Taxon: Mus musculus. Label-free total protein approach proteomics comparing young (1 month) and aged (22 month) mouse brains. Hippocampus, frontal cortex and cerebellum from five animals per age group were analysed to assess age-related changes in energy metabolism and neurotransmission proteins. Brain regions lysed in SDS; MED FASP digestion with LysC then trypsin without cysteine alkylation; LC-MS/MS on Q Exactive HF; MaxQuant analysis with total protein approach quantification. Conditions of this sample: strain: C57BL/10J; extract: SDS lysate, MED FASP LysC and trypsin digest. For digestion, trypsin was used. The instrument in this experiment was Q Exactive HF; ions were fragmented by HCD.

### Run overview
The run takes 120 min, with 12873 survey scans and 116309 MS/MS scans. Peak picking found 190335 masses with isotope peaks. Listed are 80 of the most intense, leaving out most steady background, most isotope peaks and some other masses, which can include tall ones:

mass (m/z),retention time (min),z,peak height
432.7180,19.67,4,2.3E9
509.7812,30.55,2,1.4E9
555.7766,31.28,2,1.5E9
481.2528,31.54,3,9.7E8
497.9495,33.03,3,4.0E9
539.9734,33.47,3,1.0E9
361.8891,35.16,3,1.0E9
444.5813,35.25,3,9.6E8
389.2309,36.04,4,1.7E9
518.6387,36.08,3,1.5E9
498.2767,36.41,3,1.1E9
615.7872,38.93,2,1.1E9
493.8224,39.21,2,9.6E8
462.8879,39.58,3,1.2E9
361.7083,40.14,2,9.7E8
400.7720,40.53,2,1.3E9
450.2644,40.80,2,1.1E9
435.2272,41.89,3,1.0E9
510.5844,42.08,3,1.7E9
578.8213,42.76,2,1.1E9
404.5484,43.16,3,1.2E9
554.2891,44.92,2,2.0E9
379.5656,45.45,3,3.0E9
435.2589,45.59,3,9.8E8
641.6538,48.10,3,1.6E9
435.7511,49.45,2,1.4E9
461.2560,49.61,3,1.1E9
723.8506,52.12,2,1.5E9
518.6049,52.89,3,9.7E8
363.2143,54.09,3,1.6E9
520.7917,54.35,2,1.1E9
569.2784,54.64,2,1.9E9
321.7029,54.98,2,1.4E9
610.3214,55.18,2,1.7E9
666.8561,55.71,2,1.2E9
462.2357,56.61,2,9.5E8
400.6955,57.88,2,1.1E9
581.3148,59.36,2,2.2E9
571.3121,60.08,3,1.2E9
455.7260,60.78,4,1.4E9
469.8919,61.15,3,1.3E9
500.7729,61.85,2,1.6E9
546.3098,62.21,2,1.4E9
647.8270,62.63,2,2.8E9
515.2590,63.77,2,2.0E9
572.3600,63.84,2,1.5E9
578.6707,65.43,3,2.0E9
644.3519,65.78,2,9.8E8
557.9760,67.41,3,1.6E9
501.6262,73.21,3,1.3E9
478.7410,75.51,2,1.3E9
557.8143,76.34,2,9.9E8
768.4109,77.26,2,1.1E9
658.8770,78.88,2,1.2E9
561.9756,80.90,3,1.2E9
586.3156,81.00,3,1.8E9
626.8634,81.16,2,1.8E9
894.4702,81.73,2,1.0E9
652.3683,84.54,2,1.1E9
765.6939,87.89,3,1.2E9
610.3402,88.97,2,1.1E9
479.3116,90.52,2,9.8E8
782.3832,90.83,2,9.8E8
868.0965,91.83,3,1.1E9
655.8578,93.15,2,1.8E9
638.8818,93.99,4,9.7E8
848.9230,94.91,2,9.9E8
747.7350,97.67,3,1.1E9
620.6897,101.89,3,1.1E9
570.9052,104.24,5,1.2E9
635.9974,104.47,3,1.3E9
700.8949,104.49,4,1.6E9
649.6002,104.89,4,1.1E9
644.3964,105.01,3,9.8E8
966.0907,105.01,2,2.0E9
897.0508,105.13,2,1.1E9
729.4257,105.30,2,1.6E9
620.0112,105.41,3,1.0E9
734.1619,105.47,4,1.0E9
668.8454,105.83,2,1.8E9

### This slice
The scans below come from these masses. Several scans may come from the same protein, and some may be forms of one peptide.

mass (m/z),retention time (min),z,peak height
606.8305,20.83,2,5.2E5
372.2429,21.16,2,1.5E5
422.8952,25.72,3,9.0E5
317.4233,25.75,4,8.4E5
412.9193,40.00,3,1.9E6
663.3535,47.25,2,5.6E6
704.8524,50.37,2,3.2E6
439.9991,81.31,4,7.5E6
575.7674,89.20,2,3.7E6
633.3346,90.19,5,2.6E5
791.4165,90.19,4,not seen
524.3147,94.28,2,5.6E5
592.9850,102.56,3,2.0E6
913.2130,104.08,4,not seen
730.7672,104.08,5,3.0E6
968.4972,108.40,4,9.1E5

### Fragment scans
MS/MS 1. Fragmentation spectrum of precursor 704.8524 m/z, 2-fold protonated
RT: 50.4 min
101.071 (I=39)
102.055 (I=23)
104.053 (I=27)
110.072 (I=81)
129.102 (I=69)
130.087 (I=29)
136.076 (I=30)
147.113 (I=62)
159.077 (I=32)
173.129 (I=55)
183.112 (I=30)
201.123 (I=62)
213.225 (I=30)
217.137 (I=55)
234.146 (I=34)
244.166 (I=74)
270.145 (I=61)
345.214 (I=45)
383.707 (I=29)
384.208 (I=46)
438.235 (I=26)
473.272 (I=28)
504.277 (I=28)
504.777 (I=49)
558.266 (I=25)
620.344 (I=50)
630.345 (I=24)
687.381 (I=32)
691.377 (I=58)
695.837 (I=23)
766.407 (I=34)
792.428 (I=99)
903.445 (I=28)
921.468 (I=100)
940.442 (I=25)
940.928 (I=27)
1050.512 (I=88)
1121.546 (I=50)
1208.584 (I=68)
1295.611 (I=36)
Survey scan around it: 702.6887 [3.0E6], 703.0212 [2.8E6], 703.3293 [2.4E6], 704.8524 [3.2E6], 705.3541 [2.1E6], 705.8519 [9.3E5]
Peptide matches:
  LSSAEETAFQTPK - 99%
From: Nucleoporin NDC1 (Ndc1, Q8VCB1)
Peak assignments: 101.071: imm. Q; 102.055: imm. E; 129.102: y1-18; 130.087: y1-17; 147.113: y1; 159.077: internal SA; 173.129: a2; 183.112: b2-18; 201.123: b2; 244.166: y2; 270.145: b3-18; 345.214: y3; 473.272: y4; 620.344: y5; 691.377: y6; 792.428: y7; 921.468: y8; 1050.512: y9; 1121.546: y10; 1208.584: y11; 1295.611: y12

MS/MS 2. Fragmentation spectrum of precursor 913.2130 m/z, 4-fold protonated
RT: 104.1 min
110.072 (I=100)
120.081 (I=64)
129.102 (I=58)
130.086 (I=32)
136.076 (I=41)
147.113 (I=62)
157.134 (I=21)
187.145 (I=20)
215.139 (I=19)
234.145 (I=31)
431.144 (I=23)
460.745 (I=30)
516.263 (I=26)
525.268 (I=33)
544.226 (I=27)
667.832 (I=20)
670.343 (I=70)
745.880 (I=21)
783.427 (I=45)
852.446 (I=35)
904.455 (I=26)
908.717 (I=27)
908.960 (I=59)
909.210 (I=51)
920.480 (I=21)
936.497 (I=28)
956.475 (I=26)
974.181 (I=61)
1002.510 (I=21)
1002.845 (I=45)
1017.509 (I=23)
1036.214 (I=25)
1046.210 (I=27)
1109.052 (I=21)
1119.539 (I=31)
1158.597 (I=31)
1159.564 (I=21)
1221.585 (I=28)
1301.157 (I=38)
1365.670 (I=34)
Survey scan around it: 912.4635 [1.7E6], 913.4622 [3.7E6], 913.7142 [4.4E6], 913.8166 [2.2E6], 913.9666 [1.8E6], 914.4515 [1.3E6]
Peptide matches:
  EDDALWPPPDRVGRQELEIVIGDEHISFTTSK - 90%
From: Protein mago nashi homolog (Magoh, P61327) (or a close relative)
Peak assignments: 110.072: imm. H; 120.081: imm. F; 129.102: y1-18; 130.086: y1-17; 147.113: y1; 234.145: y2; 431.144: b4; 460.745: y8^2+; 516.263: y9-18^2+; 525.268: y9^2+; 544.226: b5; 667.832: y12^2+; 670.343: y6; 783.427: y7; 908.717: prec-18^4+; 908.960: prec-17^4+; 909.210: prec-17^4+ iso1; 920.480: y8; 956.475: b25^3+; 974.181: y26^3+; 1036.214: y27^3+; 1109.052: b19^2+; 1158.597: b20^2+; 1221.585: y11; 1301.157: b23^2+; 1365.670: b24^2+

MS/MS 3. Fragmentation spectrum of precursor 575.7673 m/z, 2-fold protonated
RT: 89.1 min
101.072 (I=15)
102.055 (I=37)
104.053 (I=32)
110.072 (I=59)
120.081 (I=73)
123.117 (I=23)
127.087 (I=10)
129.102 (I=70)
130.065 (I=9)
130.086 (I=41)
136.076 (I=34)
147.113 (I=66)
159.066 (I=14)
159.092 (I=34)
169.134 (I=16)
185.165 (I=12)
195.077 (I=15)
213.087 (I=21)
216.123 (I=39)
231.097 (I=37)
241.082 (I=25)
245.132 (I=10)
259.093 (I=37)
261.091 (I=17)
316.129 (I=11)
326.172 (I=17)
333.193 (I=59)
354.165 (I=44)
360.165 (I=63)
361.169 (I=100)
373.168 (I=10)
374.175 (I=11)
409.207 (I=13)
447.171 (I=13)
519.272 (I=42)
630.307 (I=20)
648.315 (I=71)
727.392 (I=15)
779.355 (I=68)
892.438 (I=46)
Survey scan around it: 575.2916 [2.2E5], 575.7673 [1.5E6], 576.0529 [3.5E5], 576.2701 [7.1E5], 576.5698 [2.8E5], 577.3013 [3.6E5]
Peptide matches:
  EELMEWWK - 99%
From: Carboxypeptidase E (Cpe, Q00493)
Peak assignments: 102.055: a1; 104.053: imm. M; 129.102: y1-18; 130.086: y1-17; 147.113: y1; 159.092: imm. W; 231.097: a2; 241.082: b2-18; 245.132: internal LM; 259.093: b2; 261.091: internal ME; 316.129: internal EW; 333.193: y2; 354.165: b3-18; 373.168: internal WW; 374.175: internal ELM; 447.171: internal MEW; 519.272: y3; 630.307: y4-18; 648.315: y4; 779.355: y5; 892.438: y6

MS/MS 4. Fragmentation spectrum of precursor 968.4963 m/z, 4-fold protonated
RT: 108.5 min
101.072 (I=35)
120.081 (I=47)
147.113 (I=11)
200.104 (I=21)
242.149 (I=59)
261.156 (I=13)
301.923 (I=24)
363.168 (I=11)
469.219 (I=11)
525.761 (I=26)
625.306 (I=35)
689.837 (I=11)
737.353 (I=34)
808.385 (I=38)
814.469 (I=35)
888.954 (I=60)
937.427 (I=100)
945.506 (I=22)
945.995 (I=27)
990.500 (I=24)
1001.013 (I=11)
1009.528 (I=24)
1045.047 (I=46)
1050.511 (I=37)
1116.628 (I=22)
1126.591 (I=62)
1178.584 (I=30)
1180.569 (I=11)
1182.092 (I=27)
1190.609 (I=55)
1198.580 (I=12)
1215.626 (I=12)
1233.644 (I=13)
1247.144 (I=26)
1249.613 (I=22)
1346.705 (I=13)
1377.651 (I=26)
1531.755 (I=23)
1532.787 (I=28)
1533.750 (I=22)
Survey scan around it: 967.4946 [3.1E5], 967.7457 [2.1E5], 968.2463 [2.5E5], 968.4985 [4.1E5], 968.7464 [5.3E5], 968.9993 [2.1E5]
Peptide matches: not identified

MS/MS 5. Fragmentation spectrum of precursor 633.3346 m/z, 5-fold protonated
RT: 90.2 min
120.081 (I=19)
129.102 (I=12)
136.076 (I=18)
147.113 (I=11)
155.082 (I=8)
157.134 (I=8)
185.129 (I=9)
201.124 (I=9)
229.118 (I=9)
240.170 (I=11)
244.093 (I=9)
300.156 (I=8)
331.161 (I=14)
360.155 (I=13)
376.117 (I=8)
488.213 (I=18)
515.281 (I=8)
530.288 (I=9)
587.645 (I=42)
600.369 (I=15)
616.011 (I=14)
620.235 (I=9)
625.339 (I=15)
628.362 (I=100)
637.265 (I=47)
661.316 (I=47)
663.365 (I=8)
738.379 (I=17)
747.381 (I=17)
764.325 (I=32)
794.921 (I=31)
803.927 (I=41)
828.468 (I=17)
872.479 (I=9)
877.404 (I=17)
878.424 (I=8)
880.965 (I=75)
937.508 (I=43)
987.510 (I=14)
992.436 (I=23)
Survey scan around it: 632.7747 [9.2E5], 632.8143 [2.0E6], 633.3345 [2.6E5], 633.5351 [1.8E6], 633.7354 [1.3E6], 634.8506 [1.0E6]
Peptide matches:
  YRQVASHVGLHSASIPGILALDLCPSDTNK - 90%
From: Pre-mRNA-processing factor 19 (Prpf19, Q99KP6)
Peak assignments: 129.102: y1-18; 136.076: imm. Y; 147.113: y1; 155.082: internal PG; 157.134: internal LA-28; 185.129: internal LA; 201.124: internal SI; 229.118: internal LD; 300.156: internal ALD; 331.161: y6^2+; 488.213: y9-17^2+; 587.645: b17^3+; 625.339: b18^3+; 661.316: y6; 738.379: b14-18^2+; 747.381: b14^2+; 764.325: y7; 794.921: b15-18^2+; 803.927: b15^2+; 877.404: y8; 880.965: b17^2+; 937.508: b18^2+; 992.436: y9

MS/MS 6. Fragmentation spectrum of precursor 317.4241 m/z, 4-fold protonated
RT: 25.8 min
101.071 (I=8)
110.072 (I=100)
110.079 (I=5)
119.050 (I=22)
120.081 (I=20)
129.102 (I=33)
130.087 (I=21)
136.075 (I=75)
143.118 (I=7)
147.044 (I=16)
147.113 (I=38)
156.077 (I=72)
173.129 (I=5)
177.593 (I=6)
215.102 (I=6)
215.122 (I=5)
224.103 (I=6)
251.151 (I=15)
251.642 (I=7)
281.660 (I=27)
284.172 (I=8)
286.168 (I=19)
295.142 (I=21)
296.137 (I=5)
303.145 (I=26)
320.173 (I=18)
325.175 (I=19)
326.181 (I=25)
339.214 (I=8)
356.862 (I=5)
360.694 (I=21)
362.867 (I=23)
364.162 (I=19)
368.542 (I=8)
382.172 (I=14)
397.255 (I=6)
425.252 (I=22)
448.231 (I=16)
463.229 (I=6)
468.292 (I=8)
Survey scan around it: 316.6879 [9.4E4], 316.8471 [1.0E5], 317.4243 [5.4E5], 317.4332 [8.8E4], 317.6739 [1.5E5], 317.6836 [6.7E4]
Peptide matches:
  YRQVASHVGLH - 99%
From: Pre-mRNA-processing factor 19 (Prpf19, Q99KP6)
Peak assignments: 101.071: imm. Q; 110.072: imm. H; 136.075: imm. Y; 156.077: y1; 251.151: y2-18; 281.660: y5^2+; 296.137: internal ASH; 303.145: b2-17; 320.173: b2; 325.175: y6^2+; 326.181: y3; 360.694: y7^2+; 368.542: y10^3+; 425.252: y4; 448.231: b3

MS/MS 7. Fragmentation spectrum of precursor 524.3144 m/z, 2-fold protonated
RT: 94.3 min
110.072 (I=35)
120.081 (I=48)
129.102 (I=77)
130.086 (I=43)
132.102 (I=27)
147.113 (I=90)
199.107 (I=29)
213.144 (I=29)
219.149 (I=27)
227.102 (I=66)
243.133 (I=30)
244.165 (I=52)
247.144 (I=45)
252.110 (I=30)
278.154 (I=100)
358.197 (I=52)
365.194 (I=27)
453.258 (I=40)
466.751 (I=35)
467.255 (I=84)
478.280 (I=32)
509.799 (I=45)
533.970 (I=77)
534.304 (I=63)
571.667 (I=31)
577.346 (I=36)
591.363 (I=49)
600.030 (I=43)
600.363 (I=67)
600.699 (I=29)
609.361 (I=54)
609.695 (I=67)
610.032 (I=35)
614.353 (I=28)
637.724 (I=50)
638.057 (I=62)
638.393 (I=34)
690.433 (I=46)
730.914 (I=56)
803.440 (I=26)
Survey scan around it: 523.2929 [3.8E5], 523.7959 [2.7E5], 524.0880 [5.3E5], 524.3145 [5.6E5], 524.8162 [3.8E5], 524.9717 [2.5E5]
Peptide matches:
  GGHIILVPEL - 99%
From: E3 ubiquitin-protein ligase RNF13 (Rnf13, O54965)
Peak assignments: 110.072: imm. H; 132.102: y1; 243.133: y2-18; 252.110: b3; 358.197: y3; 365.194: b4; 478.280: b5; 591.363: b6; 690.433: b7

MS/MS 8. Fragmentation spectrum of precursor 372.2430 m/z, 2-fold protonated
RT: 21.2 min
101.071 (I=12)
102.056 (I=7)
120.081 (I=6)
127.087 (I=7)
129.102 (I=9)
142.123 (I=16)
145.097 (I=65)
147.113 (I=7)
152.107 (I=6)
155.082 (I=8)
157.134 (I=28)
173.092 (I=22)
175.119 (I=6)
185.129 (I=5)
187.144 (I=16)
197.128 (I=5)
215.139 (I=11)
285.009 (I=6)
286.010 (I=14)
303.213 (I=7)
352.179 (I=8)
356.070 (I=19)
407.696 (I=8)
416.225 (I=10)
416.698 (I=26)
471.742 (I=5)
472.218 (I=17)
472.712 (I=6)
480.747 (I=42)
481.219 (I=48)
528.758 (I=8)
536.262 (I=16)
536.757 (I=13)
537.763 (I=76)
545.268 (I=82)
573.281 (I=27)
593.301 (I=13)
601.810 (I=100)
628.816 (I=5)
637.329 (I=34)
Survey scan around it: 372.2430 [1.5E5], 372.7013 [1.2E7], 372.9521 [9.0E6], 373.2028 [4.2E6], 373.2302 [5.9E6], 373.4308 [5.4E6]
Peptide matches: none found

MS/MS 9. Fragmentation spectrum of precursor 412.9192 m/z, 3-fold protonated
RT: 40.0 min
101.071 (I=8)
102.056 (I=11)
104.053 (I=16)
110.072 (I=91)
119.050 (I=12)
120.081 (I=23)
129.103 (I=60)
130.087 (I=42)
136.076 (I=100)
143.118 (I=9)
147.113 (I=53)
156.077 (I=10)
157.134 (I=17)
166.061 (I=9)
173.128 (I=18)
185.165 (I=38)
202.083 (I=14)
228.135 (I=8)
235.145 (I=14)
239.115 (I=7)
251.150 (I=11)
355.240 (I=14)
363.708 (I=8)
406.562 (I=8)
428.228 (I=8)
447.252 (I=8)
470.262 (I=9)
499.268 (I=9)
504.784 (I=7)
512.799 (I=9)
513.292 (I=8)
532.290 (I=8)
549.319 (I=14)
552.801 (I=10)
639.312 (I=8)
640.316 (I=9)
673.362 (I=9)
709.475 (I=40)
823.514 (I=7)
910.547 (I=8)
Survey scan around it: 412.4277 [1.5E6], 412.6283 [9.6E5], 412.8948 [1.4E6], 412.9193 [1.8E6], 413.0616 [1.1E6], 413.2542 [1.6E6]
Peptide matches:
  VLNSNPPRIVK - 99%
From: Nucleoporin NDC1 (Ndc1, Q8VCB1)
Peak assignments: 129.103: y1-18; 130.087: y1-17; 147.113: y1; 185.165: a2; 355.240: y6^2+; 512.799: y9^2+; 709.475: y6; 823.514: y7; 910.547: y8

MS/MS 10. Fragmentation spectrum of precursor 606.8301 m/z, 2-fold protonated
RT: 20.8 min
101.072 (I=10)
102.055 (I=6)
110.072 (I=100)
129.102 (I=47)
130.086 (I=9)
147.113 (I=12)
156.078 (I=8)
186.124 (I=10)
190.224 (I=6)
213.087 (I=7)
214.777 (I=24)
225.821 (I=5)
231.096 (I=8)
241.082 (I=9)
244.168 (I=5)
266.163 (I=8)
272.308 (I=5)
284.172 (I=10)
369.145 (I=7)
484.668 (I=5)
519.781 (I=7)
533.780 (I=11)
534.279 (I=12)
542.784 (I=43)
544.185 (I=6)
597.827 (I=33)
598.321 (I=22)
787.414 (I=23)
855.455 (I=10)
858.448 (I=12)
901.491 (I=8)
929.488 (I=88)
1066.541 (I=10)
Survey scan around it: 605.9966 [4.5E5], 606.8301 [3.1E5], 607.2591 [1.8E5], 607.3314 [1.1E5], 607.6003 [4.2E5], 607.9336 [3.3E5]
Peptide matches: no peptide assigned

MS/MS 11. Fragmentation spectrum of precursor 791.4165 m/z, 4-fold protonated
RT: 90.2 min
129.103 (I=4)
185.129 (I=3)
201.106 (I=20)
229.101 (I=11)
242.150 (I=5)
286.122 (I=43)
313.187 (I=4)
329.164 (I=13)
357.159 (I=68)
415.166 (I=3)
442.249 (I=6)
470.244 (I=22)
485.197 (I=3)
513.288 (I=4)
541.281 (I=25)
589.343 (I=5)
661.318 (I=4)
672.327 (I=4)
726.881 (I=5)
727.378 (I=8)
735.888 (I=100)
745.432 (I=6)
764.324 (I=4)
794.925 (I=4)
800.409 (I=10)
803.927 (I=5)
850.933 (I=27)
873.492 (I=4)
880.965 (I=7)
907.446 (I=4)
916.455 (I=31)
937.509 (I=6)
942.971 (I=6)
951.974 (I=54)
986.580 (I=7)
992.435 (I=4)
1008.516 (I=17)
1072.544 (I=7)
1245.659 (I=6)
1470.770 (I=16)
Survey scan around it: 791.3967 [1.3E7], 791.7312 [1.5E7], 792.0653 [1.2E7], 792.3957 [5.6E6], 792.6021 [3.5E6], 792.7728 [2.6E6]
The same neutral mass as scan 5, at another charge and at about the same time. The peaks in common include scan 5's b15^2+, b17^2+, b18^2+, y6, y7 and y9.
Peptide matches:
  YRQVASHVGLHSASIPGILALDLCPSDTNK - 60%
From: Pre-mRNA-processing factor 19 (Prpf19, Q99KP6), if the peptide is right
Peak assignments: 129.103: y1-18; 661.318: y6; 764.324: y7; 794.925: b15-18^2+; 803.927: b15^2+; 880.965: b17^2+; 937.509: b18^2+; 992.435: y9

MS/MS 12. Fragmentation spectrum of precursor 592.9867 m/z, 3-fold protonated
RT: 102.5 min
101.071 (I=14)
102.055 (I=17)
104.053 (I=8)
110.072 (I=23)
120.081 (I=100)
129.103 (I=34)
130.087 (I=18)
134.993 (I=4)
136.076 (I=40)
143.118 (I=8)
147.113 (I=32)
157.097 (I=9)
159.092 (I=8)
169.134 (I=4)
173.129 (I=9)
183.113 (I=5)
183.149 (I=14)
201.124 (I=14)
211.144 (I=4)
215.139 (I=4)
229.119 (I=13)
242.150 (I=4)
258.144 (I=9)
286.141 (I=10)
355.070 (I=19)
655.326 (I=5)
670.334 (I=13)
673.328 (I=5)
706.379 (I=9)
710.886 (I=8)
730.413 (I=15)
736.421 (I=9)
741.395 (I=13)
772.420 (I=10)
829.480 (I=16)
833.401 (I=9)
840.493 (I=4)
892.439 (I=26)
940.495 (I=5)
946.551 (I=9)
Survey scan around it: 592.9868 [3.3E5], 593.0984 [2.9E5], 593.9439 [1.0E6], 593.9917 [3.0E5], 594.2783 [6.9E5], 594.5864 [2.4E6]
Peptide matches:
  IDIPSVFIGESSANSLK - 90%
From: E3 ubiquitin-protein ligase RNF13 (Rnf13, O54965)
Peak assignments: 102.055: imm. E; 120.081: imm. F; 129.103: y1-18; 130.087: y1-17; 147.113: y1; 201.124: a2; 229.119: b2; 258.144: y5-17^2+; 706.379: y7; 772.420: b7; 892.439: y9

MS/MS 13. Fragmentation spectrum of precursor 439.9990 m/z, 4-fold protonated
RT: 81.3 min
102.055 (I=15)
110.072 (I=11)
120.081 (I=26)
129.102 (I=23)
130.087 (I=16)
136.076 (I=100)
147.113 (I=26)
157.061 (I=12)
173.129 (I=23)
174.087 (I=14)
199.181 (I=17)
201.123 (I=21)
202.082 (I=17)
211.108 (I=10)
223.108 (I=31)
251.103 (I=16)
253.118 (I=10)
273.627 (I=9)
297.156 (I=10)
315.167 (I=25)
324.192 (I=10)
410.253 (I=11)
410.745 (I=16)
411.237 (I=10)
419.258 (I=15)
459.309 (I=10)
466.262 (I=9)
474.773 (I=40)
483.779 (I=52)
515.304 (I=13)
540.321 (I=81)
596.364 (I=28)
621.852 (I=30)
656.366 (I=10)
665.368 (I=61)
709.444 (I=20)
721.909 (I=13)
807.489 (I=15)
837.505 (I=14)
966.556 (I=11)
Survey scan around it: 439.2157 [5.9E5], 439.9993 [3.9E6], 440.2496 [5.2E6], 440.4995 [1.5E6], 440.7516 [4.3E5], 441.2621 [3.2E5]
Peptide matches:
  NSLISYLEQIHRGVK - 99%
From: Carboxypeptidase E (Cpe, Q00493)
Peak assignments: 102.055: imm. E; 110.072: imm. H; 129.102: y1-18; 130.087: y1-17; 136.076: imm. Y; 147.113: y1; 173.129: internal SL-28; 174.087: a2; 201.123: internal SL; 202.082: b2; 223.108: internal SY-28; 251.103: internal SY; 297.156: b3-18; 315.167: b3; 410.745: y7-17^2+; 419.258: y7^2+; 459.309: y4; 474.773: y8-18^2+; 483.779: y8^2+; 540.321: y9^2+; 596.364: y5; 621.852: y10^2+; 656.366: y11-18^2+; 665.368: y11^2+; 709.444: y6; 721.909: y12^2+; 837.505: y7; 966.556: y8

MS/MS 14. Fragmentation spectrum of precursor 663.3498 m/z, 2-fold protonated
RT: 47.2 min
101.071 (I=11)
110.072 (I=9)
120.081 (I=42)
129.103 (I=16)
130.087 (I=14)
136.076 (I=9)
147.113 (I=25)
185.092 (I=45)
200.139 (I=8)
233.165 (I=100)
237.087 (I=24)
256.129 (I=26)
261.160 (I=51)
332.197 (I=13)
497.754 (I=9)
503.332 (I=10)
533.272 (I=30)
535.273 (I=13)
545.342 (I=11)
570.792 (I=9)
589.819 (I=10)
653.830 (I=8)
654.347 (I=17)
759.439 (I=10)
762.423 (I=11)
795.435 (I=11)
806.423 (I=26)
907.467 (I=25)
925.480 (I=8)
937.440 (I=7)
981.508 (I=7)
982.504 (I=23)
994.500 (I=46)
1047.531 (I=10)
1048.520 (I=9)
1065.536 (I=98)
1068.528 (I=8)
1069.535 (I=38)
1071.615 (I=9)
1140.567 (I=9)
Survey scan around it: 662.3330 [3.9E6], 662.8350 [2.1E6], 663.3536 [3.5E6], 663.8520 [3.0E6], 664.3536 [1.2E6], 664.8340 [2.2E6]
Peptide matches:
  FIASTGMDRSLK - 99%
From: Pre-mRNA-processing factor 19 (Prpf19, Q99KP6)
Peak assignments: 120.081: imm. F; 129.103: y1-18; 130.087: y1-17; 147.113: y1; 233.165: a2; 261.160: b2; 332.197: b3; 497.754: y9^2+; 503.332: y4; 533.272: y10^2+; 589.819: y11^2+; 654.347: prec-18^2+; 806.423: y7; 907.467: y8; 994.500: y9; 1047.531: y10-18; 1048.520: y10-17; 1065.536: y10

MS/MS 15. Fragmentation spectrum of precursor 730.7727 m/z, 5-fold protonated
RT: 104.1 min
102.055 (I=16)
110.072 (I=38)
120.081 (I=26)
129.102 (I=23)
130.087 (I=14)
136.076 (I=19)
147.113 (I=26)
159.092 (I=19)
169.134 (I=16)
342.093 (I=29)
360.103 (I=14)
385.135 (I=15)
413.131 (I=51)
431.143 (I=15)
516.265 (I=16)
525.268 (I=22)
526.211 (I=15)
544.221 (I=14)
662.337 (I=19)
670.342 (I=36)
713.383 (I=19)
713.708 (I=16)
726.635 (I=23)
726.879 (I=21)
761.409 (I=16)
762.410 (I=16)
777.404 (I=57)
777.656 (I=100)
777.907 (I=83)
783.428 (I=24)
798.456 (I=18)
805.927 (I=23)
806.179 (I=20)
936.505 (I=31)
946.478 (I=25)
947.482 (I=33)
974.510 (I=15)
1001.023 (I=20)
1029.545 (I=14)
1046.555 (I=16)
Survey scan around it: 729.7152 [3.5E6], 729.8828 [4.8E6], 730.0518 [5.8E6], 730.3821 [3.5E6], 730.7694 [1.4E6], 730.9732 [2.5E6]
Same neutral mass as scan 2, in a different charge state and at about the same time. The peaks in common include that scan's b4, b5, y1, y6, y7 and y9^2+.
Peptide matches:
  EDDALWPPPDRVGRQELEIVIGDEHISFTTSK - 60%
From: Protein mago nashi homolog (Magoh, P61327) (or a close relative), if the peptide is right
Peak assignments: 102.055: a1; 110.072: imm. H; 120.081: imm. F; 129.102: y1-18; 130.087: y1-17; 147.113: y1; 159.092: y3-18^2+; 342.093: b3-18; 360.103: b3; 413.131: b4-18; 431.143: b4; 516.265: y9-18^2+; 525.268: y9^2+; 526.211: b5-18; 544.221: b5; 670.342: y6; 783.428: y7

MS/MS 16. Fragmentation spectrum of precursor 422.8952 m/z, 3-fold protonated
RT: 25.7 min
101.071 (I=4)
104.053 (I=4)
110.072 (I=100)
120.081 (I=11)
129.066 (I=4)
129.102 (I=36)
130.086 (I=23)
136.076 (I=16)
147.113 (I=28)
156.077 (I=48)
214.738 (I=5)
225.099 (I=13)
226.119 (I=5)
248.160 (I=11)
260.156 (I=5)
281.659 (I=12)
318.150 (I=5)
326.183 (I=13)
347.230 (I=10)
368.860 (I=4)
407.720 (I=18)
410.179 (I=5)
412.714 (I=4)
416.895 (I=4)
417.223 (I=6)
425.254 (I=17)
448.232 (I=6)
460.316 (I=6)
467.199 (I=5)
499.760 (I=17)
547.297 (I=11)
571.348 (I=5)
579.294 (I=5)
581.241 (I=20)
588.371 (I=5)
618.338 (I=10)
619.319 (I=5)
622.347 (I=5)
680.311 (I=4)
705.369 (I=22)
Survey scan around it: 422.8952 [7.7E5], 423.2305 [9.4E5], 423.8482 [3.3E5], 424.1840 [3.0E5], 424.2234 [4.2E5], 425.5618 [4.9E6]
Same neutral mass as scan 6, at another charge and at about the same time. Recurring here: that scan's b3, y1, y3, y4 and y5^2+.
Peptide matches:
  YRQVASHVGLH - 99%
From: Pre-mRNA-processing factor 19 (Prpf19, Q99KP6)
Peak assignments: 101.071: imm. Q; 110.072: imm. H; 136.076: imm. Y; 156.077: y1; 225.099: internal SH; 281.659: y5^2+; 326.183: y3; 412.714: b7-18^2+; 416.895: prec-18^3+; 417.223: prec-17^3+; 425.254: y4; 448.232: b3; 499.760: b9^2+; 547.297: b4; 618.338: b5; 705.369: b6

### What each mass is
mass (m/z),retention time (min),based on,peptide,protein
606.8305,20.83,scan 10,not assigned,-
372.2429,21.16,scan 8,not assigned,-
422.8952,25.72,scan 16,YRQVASHVGLH,Prpf19
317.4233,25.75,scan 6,YRQVASHVGLH,Prpf19
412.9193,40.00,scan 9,VLNSNPPRIVK,Ndc1
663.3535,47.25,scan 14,FIASTGMDRSLK,Prpf19
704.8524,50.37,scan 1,LSSAEETAFQTPK,Ndc1
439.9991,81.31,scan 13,NSLISYLEQIHRGVK,Cpe
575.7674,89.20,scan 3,EELMEWWK,Cpe
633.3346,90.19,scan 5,YRQVASHVGLHSASIPGILALDLCPSDTNK,Prpf19
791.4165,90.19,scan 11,YRQVASHVGLHSASIPGILALDLCPSDTNK (uncertain),"Prpf19, if the peptide is right"
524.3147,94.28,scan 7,GGHIILVPEL,Rnf13
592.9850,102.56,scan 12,IDIPSVFIGESSANSLK,Rnf13
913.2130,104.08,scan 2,EDDALWPPPDRVGRQELEIVIGDEHISFTTSK,Magoh (or a close relative)
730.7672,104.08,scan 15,EDDALWPPPDRVGRQELEIVIGDEHISFTTSK (uncertain),"Magoh (or a close relative), if the peptide is right"
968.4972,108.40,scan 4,not assigned,-

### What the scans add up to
- Scans 1 and 9: 2 peptides of Nucleoporin NDC1 (Ndc1, Q8VCB1). These scans cover residues 319-329 and 405-417 of its 673 residues.
- Scans 3 and 13: 2 peptides of Carboxypeptidase E (Cpe, Q00493). These scans cover residues 363-377 and 461-468 of its 476 residues.
- Scans 5, 6, 14 and 16: 3 peptides of Pre-mRNA-processing factor 19 (Prpf19, Q99KP6). These scans cover residues 207-236 and 489-500 of its 504 residues. Scan 11 may belong here too.
- Scans 7 and 12: 2 peptides of E3 ubiquitin-protein ligase RNF13 (Rnf13, O54965). These scans cover residues 143-159 and 167-176 of its 381 residues.